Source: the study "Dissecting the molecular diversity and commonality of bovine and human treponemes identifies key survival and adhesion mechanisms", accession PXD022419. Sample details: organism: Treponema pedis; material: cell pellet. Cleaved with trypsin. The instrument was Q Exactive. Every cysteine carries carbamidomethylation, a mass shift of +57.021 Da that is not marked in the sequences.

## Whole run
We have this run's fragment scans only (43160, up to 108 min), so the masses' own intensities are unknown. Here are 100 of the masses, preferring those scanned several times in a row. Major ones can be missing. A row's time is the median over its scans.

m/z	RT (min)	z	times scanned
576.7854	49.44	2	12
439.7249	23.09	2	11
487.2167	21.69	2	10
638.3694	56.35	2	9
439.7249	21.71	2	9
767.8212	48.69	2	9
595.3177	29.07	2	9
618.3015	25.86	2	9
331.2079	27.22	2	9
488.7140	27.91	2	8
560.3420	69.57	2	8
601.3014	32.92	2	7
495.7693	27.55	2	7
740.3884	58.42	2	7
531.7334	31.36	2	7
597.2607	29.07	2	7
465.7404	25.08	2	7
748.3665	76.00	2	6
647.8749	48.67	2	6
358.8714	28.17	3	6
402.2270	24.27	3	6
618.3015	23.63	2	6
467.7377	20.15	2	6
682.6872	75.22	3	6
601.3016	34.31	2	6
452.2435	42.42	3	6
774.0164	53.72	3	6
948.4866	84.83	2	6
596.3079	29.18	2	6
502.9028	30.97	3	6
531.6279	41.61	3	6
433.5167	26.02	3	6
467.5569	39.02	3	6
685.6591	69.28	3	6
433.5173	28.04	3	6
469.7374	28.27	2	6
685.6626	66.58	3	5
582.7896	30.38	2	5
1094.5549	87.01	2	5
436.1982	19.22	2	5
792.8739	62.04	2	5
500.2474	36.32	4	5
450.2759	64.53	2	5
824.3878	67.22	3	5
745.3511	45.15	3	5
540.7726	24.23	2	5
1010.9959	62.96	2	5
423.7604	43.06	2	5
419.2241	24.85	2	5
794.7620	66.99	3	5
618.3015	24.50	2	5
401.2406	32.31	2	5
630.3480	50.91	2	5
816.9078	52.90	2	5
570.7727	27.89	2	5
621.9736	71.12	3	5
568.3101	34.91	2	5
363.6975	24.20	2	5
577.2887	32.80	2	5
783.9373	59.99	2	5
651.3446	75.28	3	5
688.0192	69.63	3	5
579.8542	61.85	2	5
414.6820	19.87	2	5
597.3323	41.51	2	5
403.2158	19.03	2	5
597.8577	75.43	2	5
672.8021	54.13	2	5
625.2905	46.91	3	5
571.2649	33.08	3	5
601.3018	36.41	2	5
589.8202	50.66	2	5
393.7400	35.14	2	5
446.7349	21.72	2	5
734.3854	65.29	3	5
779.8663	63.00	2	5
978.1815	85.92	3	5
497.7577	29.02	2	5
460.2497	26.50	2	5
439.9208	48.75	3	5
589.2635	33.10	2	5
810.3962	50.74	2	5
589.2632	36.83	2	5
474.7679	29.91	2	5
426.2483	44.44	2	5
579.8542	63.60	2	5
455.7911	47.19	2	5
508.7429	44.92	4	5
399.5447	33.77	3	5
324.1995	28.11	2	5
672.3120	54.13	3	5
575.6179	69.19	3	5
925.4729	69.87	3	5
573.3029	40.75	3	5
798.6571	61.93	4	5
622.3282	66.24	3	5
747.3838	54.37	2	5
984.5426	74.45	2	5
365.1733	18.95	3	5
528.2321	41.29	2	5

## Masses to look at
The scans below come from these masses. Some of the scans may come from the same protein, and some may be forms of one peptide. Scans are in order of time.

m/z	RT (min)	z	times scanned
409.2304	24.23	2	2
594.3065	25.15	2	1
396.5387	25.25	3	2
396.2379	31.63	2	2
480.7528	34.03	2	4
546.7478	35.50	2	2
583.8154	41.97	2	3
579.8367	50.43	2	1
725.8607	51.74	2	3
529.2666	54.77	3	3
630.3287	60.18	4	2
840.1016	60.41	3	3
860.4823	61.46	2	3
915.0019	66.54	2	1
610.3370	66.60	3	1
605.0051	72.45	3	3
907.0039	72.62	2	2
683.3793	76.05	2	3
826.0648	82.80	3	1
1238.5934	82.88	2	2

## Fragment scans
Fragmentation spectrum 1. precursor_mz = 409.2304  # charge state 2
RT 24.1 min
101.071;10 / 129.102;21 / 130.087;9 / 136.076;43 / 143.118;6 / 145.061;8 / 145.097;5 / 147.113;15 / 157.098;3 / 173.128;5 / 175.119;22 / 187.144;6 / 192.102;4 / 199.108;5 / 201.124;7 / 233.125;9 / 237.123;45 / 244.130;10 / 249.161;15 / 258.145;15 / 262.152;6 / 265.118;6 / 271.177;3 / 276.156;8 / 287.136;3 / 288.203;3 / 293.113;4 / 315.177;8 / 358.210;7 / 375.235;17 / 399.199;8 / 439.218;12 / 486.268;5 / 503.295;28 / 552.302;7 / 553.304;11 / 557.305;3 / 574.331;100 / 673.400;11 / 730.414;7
Leading candidate: SGVAQSLR
ID confidence: almost certain, 99%
Alternative assignments: -
From: LysM domain-containing protein (TPE_0466, S5ZK63, Treponema pedis)
Peak labels: {"y1": 175.119, "y2": 288.203, "y3": 375.235, "y4": 503.295, "y5": 574.331, "y6": 673.400, "b2": 145.061, "b3": 244.130, "y2-NH3": 271.177, "y3-NH3": 358.210, "y4-NH3": 486.268, "y5-NH3": 557.305, "internal GV-CO": 129.102, "internal GV": 157.098, "internal SL-CO": 173.128, "internal SL": 201.124, "internal AQS": 287.136, "Q immonium": 101.071}

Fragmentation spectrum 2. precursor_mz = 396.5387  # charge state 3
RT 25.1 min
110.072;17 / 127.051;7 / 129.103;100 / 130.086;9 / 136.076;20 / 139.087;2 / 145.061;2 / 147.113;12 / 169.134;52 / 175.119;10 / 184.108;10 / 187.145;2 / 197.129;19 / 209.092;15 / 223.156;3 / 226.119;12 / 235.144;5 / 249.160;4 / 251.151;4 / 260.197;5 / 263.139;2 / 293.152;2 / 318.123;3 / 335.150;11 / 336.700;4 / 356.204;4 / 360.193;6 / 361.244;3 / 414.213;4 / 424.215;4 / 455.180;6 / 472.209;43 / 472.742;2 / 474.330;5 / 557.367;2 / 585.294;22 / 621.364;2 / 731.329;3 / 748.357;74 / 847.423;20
Leading candidate: DKPVYLHCR
ID confidence: almost certain, 99%
Alternative assignments: -
From: Coenzyme A disulfide reductase (TPE_2679, S6A585, Treponema pedis)
Peak labels: {"y1": 175.119, "y2": 335.150, "y3": 472.209, "y4": 585.294, "y4(2+)": 293.152, "y5": 748.357, "y6": 847.423, "y6(2+)": 424.215, "y7(2+)": 472.742, "y2-NH3": 318.123, "y3-NH3": 455.180, "y5-NH3": 731.329, "b2-H2O": 226.119, "internal PV-CO": 169.134, "internal PV": 197.129, "internal LH-CO": 223.156, "internal VY-CO": 235.144, "internal LH": 251.151, "internal VY": 263.139, "internal PVY": 360.193, "internal YLH": 414.213, "H immonium": 110.072, "Y immonium": 136.076}

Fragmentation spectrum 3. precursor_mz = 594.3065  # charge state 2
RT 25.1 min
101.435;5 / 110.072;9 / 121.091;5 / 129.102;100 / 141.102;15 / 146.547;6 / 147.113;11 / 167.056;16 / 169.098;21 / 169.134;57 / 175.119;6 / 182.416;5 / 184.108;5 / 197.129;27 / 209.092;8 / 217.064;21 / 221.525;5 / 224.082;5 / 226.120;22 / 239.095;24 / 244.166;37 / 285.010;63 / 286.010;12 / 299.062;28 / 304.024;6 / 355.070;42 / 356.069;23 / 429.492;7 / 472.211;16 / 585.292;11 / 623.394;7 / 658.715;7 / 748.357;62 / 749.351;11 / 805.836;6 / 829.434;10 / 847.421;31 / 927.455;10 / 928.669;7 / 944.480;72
The same neutral mass as scan 2, at another charge and at about the same time. The peaks in common include that scan's y1, y3, y4, y5 and y6.
Leading candidate: DKPVYLHCR
ID confidence: almost certain, 99%
Alternative assignments: -
From: Coenzyme A disulfide reductase (TPE_2679, S6A585, Treponema pedis)
Peak labels: {"y1": 175.119, "y3": 472.211, "y4": 585.292, "y5": 748.357, "y6": 847.421, "y7": 944.480, "y7-NH3": 927.455, "b2-H2O": 226.120, "H immonium": 110.072}

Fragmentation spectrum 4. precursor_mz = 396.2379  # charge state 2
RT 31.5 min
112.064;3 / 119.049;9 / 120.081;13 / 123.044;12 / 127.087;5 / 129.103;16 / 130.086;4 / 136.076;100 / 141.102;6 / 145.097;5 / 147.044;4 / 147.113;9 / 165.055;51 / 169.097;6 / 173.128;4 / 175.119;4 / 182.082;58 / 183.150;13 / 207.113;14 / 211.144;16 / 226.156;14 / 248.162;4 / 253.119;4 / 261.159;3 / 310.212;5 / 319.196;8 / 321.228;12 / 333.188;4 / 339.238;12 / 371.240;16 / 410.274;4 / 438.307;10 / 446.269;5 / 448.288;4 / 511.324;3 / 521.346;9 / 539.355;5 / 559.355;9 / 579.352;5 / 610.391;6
Leading candidate: KPIVTAY
ID confidence: highly likely, 95%
Alternative assignments: -
From: Coenzyme A disulfide reductase (TPE_2679, S6A585, Treponema pedis)
Peak labels: {"y1": 182.082, "y2": 253.119, "b2": 226.156, "b3": 339.238, "b4": 438.307, "b5": 539.355, "b6": 610.391, "b3-H2O": 321.228, "b4-NH3(2+)": 211.144, "b5-H2O": 521.346, "internal PIV": 310.212, "Y immonium": 136.076}

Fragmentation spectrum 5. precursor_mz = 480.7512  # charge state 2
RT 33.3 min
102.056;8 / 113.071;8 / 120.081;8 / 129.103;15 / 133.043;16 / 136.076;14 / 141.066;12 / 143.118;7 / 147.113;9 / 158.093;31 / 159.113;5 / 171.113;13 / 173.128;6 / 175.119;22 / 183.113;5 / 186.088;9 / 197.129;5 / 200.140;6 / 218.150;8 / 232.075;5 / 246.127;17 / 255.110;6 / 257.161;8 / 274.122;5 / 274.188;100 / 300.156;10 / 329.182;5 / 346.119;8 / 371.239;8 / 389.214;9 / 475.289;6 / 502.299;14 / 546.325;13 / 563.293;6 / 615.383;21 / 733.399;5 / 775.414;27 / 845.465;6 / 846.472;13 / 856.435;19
Leading candidate: NACIIDVR
ID confidence: almost certain, 99%
Alternative assignments: -
From: Coenzyme A disulfide reductase (TPE_2679, S6A585, Treponema pedis)
Peak labels: {"y1": 175.119, "y2": 274.188, "y3": 389.214, "y4": 502.299, "y5": 615.383, "y6": 775.414, "b2": 186.088, "b3": 346.119, "y2-NH3": 257.161, "a2": 158.093, "internal AC": 232.075, "internal CI-CO": 246.127, "internal CI": 274.122, "C(cam) immonium": 133.043}

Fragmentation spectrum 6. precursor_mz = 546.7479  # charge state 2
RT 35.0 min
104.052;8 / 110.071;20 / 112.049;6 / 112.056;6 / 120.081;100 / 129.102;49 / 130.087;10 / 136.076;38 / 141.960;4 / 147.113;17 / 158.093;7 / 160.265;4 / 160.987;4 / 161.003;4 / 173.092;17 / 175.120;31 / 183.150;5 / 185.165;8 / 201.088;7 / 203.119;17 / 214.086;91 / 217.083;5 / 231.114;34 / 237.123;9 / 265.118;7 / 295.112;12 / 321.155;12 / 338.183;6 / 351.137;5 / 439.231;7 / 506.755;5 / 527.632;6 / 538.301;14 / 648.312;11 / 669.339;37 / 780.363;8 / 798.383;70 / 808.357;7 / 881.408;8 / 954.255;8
Leading candidate: unknown

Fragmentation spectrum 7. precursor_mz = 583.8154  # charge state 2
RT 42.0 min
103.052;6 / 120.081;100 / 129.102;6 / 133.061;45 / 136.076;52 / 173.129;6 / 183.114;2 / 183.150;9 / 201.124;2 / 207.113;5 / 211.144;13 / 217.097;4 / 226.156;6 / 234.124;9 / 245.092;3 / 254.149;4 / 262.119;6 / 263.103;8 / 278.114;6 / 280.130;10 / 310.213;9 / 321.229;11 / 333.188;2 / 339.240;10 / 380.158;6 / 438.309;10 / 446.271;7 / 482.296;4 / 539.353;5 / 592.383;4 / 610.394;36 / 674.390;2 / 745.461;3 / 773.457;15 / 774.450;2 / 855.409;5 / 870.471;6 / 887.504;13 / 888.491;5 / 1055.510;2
Compared with scan 4, the neutral mass is about 375.15 Da heavier. Recurring here: that scan's b2, b3, b4, b5 and b6.
Leading candidate: KPIVTAYNFN
ID confidence: almost certain, 99%
Alternative assignments: -
From: Coenzyme A disulfide reductase (TPE_2679, S6A585, Treponema pedis)
Peak labels: {"y1": 133.061, "y2": 280.130, "b2": 226.156, "b3": 339.240, "b4": 438.309, "b5": 539.353, "b6": 610.394, "b7": 773.457, "b8": 887.504, "y2-H2O": 262.119, "y2-NH3": 263.103, "b3-H2O": 321.229, "b6-H2O": 592.383, "b8-NH3": 870.471, "a7": 745.461, "internal VT-CO": 173.129, "internal VT-H2O": 183.114, "internal PI-CO": 183.150, "internal VT": 201.124, "internal PI": 211.144, "internal YN": 278.114, "internal PIV": 310.213, "internal PIVTA": 482.296, "F immonium": 120.081, "Y immonium": 136.076}

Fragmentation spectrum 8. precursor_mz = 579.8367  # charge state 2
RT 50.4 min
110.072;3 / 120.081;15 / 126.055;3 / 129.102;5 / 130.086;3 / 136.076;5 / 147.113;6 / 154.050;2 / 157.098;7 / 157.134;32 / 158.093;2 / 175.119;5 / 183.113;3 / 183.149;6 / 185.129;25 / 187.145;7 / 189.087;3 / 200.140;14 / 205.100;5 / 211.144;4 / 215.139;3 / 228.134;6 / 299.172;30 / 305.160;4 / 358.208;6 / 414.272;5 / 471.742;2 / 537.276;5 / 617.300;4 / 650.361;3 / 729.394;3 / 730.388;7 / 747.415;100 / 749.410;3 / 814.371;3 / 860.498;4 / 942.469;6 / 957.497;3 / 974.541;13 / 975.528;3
Leading candidate: AINIPLSQFR
ID confidence: almost certain, 99%
Alternative assignments: -
From: Coenzyme A disulfide reductase (TPE_2679, S6A585, Treponema pedis)
Peak labels: {"y1": 175.119, "y4": 537.276, "y5": 650.361, "y6": 747.415, "y7": 860.498, "y8": 974.541, "b2": 185.129, "b3": 299.172, "y1-NH3": 158.093, "y2-NH3": 305.160, "y6-NH3": 730.388, "a2": 157.134, "internal IP-CO": 183.149, "internal IN-CO": 200.140, "internal IP": 211.144, "internal IN": 228.134, "F immonium": 120.081}

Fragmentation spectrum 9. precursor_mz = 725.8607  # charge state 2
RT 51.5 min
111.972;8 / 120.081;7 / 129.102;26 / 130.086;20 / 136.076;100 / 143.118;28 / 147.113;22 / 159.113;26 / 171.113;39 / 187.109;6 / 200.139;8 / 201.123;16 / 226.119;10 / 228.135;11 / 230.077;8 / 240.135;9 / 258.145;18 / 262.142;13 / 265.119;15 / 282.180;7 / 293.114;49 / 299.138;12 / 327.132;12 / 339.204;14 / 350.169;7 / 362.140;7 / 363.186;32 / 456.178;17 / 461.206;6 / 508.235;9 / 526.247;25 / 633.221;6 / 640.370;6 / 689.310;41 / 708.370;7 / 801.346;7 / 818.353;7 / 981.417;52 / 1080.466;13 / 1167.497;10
Leading candidate: LGLSVYEYYTDK
ID confidence: almost certain, 99%
Alternative assignments: -
From: Coenzyme A disulfide reductase (TPE_2679, S6A585, Treponema pedis)
Peak labels: {"y1": 147.113, "y2": 262.142, "y3": 363.186, "y4": 526.247, "y5": 689.310, "y6": 818.353, "y7": 981.417, "y9": 1167.497, "b2": 171.113, "y1-H2O": 129.102, "y1-NH3": 130.086, "y4-H2O": 508.235, "a2": 143.118, "internal SV-CO": 159.113, "internal SV": 187.109, "internal LS": 201.123, "internal GLS-H2O": 240.135, "internal GLS": 258.145, "internal YT": 265.119, "internal YE": 293.114, "internal YY-CO": 299.138, "internal YY": 327.132, "internal SVY": 350.169, "internal YEY": 456.178, "Y immonium": 136.076}

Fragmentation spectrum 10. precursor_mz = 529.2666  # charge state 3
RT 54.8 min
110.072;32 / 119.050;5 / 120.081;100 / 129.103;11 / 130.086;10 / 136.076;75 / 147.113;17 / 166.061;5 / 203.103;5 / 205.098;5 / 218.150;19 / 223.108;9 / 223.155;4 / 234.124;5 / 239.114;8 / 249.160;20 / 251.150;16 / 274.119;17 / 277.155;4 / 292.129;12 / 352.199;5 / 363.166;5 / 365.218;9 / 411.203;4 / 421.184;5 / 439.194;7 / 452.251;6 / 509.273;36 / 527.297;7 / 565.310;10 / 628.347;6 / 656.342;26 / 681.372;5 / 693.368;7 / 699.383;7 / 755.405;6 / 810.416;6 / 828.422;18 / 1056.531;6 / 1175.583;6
Leading candidate: SYNAICALQGLGYR
ID confidence: about even, 60%
Alternative assignments: -
From: Coenzyme A disulfide reductase (TPE_2679, S6A585, Treponema pedis), if the peptide is right
Peak labels: {"y5": 565.310, "y6": 693.368, "a2": 223.108, "Y immonium": 136.076}
Further peaks fit a co-eluting peptide: YLLHTAEVFGSFAK [z=3] - y1 147.113, y2 218.150, b2 277.155, y3 365.218, y4 452.251, y5 509.273, b4 527.297, b5 628.347, y6 656.342, b6 699.383, y7 755.405, b7 828.422, y10 1056.531

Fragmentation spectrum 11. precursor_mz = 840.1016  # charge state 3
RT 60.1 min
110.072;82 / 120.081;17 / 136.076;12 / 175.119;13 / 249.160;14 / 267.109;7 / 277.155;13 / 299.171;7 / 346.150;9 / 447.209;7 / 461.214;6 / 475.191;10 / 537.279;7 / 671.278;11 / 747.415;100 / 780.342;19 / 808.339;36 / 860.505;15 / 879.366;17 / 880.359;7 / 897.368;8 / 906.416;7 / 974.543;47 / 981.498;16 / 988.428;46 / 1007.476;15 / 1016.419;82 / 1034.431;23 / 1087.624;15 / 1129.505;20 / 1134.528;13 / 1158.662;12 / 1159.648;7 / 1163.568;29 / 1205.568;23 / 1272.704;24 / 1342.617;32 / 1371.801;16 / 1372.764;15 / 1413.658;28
Against scan 8, the neutral mass is about 1359.62 Da heavier. The peaks in common include that scan's y1, y4, y6, y7 and y8.
Leading candidate: EPHEFEAGHIVNAINIPLSQFR
ID confidence: almost certain, 99%
Alternative assignments: -
From: Coenzyme A disulfide reductase (TPE_2679, S6A585, Treponema pedis)
Peak labels: {"y1": 175.119, "y4": 537.279, "y6": 747.415, "y7": 860.505, "y8": 974.543, "y9": 1087.624, "y10": 1158.662, "y11": 1272.704, "b8": 897.368, "b9": 1034.431, "b3-H2O": 346.150, "b4-H2O": 475.191, "b8-H2O": 879.366, "b9-H2O": 1016.419, "b10-H2O": 1129.505, "b12-H2O": 1342.617, "b13-H2O": 1413.658, "b21-H2O(2+)": 1163.568, "internal HE": 267.109, "internal NAI": 299.171, "H immonium": 110.072, "F immonium": 120.081}

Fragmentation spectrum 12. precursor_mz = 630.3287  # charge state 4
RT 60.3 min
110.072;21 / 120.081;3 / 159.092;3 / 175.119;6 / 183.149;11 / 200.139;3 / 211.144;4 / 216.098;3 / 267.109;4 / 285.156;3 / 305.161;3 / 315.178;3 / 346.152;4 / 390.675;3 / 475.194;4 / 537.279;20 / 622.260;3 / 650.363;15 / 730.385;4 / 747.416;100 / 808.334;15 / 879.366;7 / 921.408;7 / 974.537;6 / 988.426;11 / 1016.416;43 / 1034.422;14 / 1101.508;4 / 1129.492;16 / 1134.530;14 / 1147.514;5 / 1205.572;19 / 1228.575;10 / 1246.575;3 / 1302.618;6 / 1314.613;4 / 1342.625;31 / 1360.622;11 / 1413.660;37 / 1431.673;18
The same neutral mass as scan 11, at another charge and at about the same time. Recurring here: scan 11's b9, y1, y4, y6 and y8.
Leading candidate: EPHEFEAGHIVNAINIPLSQFR
ID confidence: highly likely, 90%
Alternative assignments: -
From: Coenzyme A disulfide reductase (TPE_2679, S6A585, Treponema pedis)
Peak labels: {"y1": 175.119, "y4": 537.279, "y5": 650.363, "y6": 747.416, "y8": 974.537, "b9": 1034.422, "b10": 1147.514, "b11": 1246.575, "b12": 1360.622, "b13": 1431.673, "y2-NH3": 305.161, "y6-NH3": 730.385, "b3-H2O": 346.152, "b4-H2O": 475.194, "b5-H2O": 622.260, "b8-H2O": 879.366, "b9-H2O": 1016.416, "b10-H2O": 1129.492, "b11-H2O": 1228.575, "b12-H2O": 1342.625, "b13-H2O": 1413.660, "internal IP-CO": 183.149, "internal IP": 211.144, "internal SQ": 216.098, "internal HE": 267.109, "internal VNA": 285.156, "H immonium": 110.072, "F immonium": 120.081}

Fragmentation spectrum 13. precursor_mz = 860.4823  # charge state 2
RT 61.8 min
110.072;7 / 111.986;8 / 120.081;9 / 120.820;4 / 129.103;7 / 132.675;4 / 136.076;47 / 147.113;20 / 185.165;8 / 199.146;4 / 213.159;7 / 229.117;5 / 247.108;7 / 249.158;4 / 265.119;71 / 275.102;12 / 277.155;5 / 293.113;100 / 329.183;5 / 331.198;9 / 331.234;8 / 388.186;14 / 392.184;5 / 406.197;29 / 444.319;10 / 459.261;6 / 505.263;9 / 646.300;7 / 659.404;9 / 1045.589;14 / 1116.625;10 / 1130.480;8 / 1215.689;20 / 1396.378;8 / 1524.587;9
Leading candidate: EYIVVAGDTLSQIALK
ID confidence: almost certain, 99%
Alternative assignments: -
From: LysM domain-containing protein (TPE_0466, S5ZK63, Treponema pedis)
Peak labels: {"y1": 147.113, "y3": 331.234, "y4": 444.319, "y6": 659.404, "y10": 1045.589, "y11": 1116.625, "y12": 1215.689, "b2": 293.113, "b3": 406.197, "b4": 505.263, "y1-H2O": 129.103, "b2-H2O": 275.102, "b3-H2O": 388.186, "a2": 265.119, "internal IV-CO": 185.165, "internal VV": 199.146, "internal IV": 213.159, "internal YI-CO": 249.158, "internal YI": 277.155, "internal LSQ": 329.183, "Y immonium": 136.076}

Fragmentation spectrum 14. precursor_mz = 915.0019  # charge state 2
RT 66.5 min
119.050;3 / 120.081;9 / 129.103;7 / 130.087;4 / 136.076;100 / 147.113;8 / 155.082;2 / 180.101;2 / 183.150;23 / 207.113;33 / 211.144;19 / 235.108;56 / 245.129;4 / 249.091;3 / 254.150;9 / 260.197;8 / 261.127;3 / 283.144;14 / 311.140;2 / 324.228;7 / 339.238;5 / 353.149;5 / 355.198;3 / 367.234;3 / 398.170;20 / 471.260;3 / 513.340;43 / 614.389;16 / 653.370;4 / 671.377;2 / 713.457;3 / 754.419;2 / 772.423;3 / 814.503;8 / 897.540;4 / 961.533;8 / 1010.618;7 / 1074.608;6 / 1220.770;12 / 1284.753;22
Leading candidate: AYYFPIIM[Oxidation]TVTPGVIK
ID confidence: almost certain, 99%
Alternative assignments: -
From: LysM domain-containing protein (TPE_0466, S5ZK63, Treponema pedis)
Peak labels: {"y1": 147.113, "y2": 260.197, "y5": 513.340, "y6": 614.389, "y7": 713.457, "y8": 814.503, "y9": 961.533, "y10": 1074.608, "y12": 1284.753, "b2": 235.108, "b3": 398.170, "y1-H2O": 129.103, "y1-NH3": 130.087, "y9-CH4SO": 897.540, "y10-CH4SO": 1010.618, "a2": 207.113, "internal PG": 155.082, "internal PI-CO": 183.150, "internal PI": 211.144, "internal FP": 245.129, "internal M[Oxidation]T": 249.091, "internal PGV": 254.150, "internal IM[Oxidation]": 261.127, "internal YF-CO": 283.144, "internal YF": 311.140, "internal PII": 324.228, "internal VTPG": 355.198, "internal PGVI": 367.234, "internal PIIM[Oxidation]": 471.260, "internal PIIM[Oxidation]TV": 671.377, "F immonium": 120.081, "Y immonium": 136.076}

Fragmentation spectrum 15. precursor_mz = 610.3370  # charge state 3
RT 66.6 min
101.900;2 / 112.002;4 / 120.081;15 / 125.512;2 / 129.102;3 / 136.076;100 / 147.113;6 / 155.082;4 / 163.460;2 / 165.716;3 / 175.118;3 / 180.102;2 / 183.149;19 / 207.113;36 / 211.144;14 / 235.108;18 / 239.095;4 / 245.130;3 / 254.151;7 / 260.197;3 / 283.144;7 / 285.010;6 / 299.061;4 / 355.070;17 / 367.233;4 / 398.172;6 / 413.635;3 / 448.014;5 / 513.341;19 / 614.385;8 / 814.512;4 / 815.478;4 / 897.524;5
The same neutral mass as scan 14, in a different charge state and at about the same time. Recurring here: that scan's b2, b3, y1, y2, y5, y6 and y8.
Leading candidate: AYYFPIIM[Oxidation]TVTPGVIK
ID confidence: highly likely, 90%
Alternative assignments: -
From: LysM domain-containing protein (TPE_0466, S5ZK63, Treponema pedis)
Peak labels: {"y1": 147.113, "y2": 260.197, "y5": 513.341, "y6": 614.385, "y8": 814.512, "b2": 235.108, "b3": 398.172, "y1-H2O": 129.102, "a2": 207.113, "internal PG": 155.082, "internal PI-CO": 183.149, "internal PI": 211.144, "internal FP": 245.130, "internal PGV": 254.151, "internal PGVI": 367.233, "F immonium": 120.081, "Y immonium": 136.076}

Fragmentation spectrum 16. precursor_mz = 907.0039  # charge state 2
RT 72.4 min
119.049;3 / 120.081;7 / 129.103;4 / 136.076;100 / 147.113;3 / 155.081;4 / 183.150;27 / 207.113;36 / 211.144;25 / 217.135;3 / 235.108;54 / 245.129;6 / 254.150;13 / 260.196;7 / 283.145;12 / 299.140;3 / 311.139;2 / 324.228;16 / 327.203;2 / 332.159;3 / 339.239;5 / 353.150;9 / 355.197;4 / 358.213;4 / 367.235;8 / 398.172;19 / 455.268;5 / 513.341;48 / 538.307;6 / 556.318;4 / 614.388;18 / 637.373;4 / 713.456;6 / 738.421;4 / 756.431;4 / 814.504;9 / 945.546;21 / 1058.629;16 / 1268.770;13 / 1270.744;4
Relative to scan 15, this peptide measures about 16.00 Da lighter. Shared peaks include that scan's b2, b3, y1, y2, y5, y6 and y8.
Leading candidate: AYYFPIIMTVTPGVIK
ID confidence: almost certain, 99%
Alternative assignments: -
From: LysM domain-containing protein (TPE_0466, S5ZK63, Treponema pedis)
Peak labels: {"y1": 147.113, "y2": 260.196, "y5": 513.341, "y6": 614.388, "y7": 713.456, "y8": 814.504, "y9": 945.546, "y10": 1058.629, "y12": 1268.770, "b2": 235.108, "b3": 398.172, "y1-H2O": 129.103, "a2": 207.113, "internal PG": 155.081, "internal PI-CO": 183.150, "internal PI": 211.144, "internal FP-CO": 217.135, "internal FP": 245.129, "internal PGV": 254.150, "internal YF-CO": 283.145, "internal YF": 311.139, "internal PII": 324.228, "internal VTPG": 355.197, "internal FPI": 358.213, "internal PGVI": 367.235, "internal PIIM": 455.268, "internal PIIMT": 556.318, "F immonium": 120.081, "Y immonium": 136.076}

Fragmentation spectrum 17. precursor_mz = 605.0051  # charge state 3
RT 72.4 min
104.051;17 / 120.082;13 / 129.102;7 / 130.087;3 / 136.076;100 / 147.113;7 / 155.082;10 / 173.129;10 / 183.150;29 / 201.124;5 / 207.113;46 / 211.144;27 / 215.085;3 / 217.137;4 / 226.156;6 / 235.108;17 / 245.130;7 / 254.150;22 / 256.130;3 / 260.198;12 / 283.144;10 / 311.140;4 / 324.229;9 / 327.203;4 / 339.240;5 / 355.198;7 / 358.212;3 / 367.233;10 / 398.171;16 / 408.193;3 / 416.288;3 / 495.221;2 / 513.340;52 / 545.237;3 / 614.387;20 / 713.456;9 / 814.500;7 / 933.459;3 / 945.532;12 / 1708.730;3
Same neutral mass as scan 16, at another charge and at about the same time. Shared peaks include scan 16's b3, y1, y2, y5, y6, y7, y8 and y9.
Leading candidate: AYYFPIIMTVTPGVIK
ID confidence: almost certain, 99%
Alternative assignments: -
From: LysM domain-containing protein (TPE_0466, S5ZK63, Treponema pedis)
Peak labels: {"y1": 147.113, "y2": 260.198, "y4": 416.288, "y5": 513.340, "y6": 614.387, "y7": 713.456, "y8": 814.500, "y9": 945.532, "b2": 235.108, "b3": 398.171, "b4": 545.237, "y1-H2O": 129.102, "y1-NH3": 130.087, "a2": 207.113, "internal PG": 155.082, "internal TV-CO": 173.129, "internal PI-CO": 183.150, "internal TV": 201.124, "internal PI": 211.144, "internal FP": 245.130, "internal PGV": 254.150, "internal TPG": 256.130, "internal YF-CO": 283.144, "internal YF": 311.140, "internal PII": 324.229, "internal VTPG": 355.198, "internal FPI": 358.212, "internal PGVI": 367.233, "internal YFP": 408.193, "M immonium": 104.051, "F immonium": 120.082, "Y immonium": 136.076}

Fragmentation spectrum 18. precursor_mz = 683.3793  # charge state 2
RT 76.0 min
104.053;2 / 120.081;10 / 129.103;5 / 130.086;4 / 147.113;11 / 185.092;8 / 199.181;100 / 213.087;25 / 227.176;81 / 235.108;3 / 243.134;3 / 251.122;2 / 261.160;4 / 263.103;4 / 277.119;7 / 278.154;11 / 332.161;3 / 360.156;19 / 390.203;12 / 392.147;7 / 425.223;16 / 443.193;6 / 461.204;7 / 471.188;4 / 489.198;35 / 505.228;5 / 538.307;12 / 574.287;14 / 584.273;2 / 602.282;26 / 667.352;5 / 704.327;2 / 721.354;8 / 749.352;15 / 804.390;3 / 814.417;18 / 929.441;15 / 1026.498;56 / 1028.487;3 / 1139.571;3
Leading candidate: LLIPDFELFMK
ID confidence: almost certain, 99%
Alternative assignments: -
From: LysM domain-containing protein (TPE_0466, S5ZK63, Treponema pedis)
Peak labels: {"y1": 147.113, "y2": 278.154, "y3": 425.223, "y4": 538.307, "y5": 667.352, "y6": 814.417, "y7": 929.441, "y8": 1026.498, "b2": 227.176, "y1-H2O": 129.103, "y1-NH3": 130.086, "a2": 199.181, "internal PD-CO": 185.092, "internal PD": 213.087, "internal DF-CO": 235.108, "internal EL": 243.134, "internal LF": 261.160, "internal DF": 263.103, "internal FE": 277.119, "internal PDF": 360.156, "internal FEL": 390.203, "internal DFE": 392.147, "internal PDFE": 489.198, "internal DFEL": 505.228, "internal PDFEL": 602.282, "internal PDFELF": 749.352, "M immonium": 104.053, "F immonium": 120.081}

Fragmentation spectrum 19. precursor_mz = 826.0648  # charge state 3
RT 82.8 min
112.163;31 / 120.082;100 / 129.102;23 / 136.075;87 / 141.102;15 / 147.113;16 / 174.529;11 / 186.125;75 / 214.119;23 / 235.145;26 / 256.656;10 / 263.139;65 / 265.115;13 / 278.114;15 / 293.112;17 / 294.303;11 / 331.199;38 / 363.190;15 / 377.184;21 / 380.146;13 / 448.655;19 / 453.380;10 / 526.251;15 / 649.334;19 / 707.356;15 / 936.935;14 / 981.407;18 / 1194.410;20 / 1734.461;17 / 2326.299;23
Relative to scan 9, this peptide measures about 1025.47 Da heavier. Shared peaks include that scan's y1, y3, y4 and y7.
Leading candidate: NVYNIMGSFLGLSVYEYYTDK
ID confidence: highly likely, 90%
Alternative assignments: -
From: Coenzyme A disulfide reductase (TPE_2679, S6A585, Treponema pedis)
Peak labels: {"y1": 147.113, "y3": 363.190, "y4": 526.251, "y7": 981.407, "y16(2+)": 936.935, "b2": 214.119, "b3": 377.184, "y1-H2O": 129.102, "a2": 186.125, "internal VY-CO": 235.145, "internal VY": 263.139, "internal YN": 278.114, "internal YE": 293.112, "internal YTD": 380.146, "F immonium": 120.082, "Y immonium": 136.075}

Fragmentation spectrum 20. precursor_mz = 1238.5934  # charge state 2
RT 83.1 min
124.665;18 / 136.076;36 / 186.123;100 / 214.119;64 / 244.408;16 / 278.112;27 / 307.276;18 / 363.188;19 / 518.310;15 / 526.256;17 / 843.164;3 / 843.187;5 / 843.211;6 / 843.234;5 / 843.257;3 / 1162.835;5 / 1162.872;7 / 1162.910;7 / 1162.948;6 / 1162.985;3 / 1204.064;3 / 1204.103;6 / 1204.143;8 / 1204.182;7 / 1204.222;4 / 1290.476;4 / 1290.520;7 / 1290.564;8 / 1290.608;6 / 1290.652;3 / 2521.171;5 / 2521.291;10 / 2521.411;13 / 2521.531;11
The same neutral mass as scan 19, at another charge and at about the same time. Recurring here: that scan's b2, y3 and y4.
Leading candidate: NVYNIMGSFLGLSVYEYYTDK
ID confidence: about even, 60%
Alternative assignments: -
From: Coenzyme A disulfide reductase (TPE_2679, S6A585, Treponema pedis), if the peptide is right
Peak labels: {"y3": 363.188, "y4": 526.256, "b2": 214.119, "a2": 186.123, "internal YN": 278.112, "Y immonium": 136.076}

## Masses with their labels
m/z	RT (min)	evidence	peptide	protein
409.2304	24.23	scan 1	SGVAQSLR	LysM domain-containing protein (S5ZK63)
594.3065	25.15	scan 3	DKPVYLHCR	Coenzyme A disulfide reductase (S6A585)
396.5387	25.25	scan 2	DKPVYLHCR	Coenzyme A disulfide reductase (S6A585)
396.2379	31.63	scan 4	KPIVTAY	Coenzyme A disulfide reductase (S6A585)
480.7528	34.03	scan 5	NACIIDVR	Coenzyme A disulfide reductase (S6A585)
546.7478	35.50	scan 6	unlabelled	-
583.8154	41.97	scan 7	KPIVTAYNFN	Coenzyme A disulfide reductase (S6A585)
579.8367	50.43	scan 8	AINIPLSQFR	Coenzyme A disulfide reductase (S6A585)
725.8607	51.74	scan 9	LGLSVYEYYTDK	Coenzyme A disulfide reductase (S6A585)
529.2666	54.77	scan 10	SYNAICALQGLGYR (uncertain)	Coenzyme A disulfide reductase (S6A585), if the peptide is right
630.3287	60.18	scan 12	EPHEFEAGHIVNAINIPLSQFR	Coenzyme A disulfide reductase (S6A585)
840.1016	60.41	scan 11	EPHEFEAGHIVNAINIPLSQFR	Coenzyme A disulfide reductase (S6A585)
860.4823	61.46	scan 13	EYIVVAGDTLSQIALK	LysM domain-containing protein (S5ZK63)
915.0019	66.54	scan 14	AYYFPIIM[Oxidation]TVTPGVIK	LysM domain-containing protein (S5ZK63)
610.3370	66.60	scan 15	AYYFPIIM[Oxidation]TVTPGVIK	LysM domain-containing protein (S5ZK63)
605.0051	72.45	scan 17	AYYFPIIMTVTPGVIK	LysM domain-containing protein (S5ZK63)
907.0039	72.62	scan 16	AYYFPIIMTVTPGVIK	LysM domain-containing protein (S5ZK63)
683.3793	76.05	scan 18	LLIPDFELFMK	LysM domain-containing protein (S5ZK63)
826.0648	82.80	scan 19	NVYNIMGSFLGLSVYEYYTDK	Coenzyme A disulfide reductase (S6A585)
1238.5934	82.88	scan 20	NVYNIMGSFLGLSVYEYYTDK (uncertain)	Coenzyme A disulfide reductase (S6A585), if the peptide is right

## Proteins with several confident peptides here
- Scans 1, 13, 14, 15, 16, 17 and 18: 4 peptides of LysM domain-containing protein (TPE_0466, S5ZK63, Treponema pedis). These scans cover residues 66-81, 89-104, 115-125 and 150-157 of its 163 residues.
- Scans 2, 3, 4, 5, 7, 8, 9, 11, 12 and 19: 8 peptides of Coenzyme A disulfide reductase (TPE_2679, S6A585, Treponema pedis). These scans cover residues 466-495, 504-512, 531-551 and 556-565 of its 565 residues. Scans 10 and 20 may belong here too.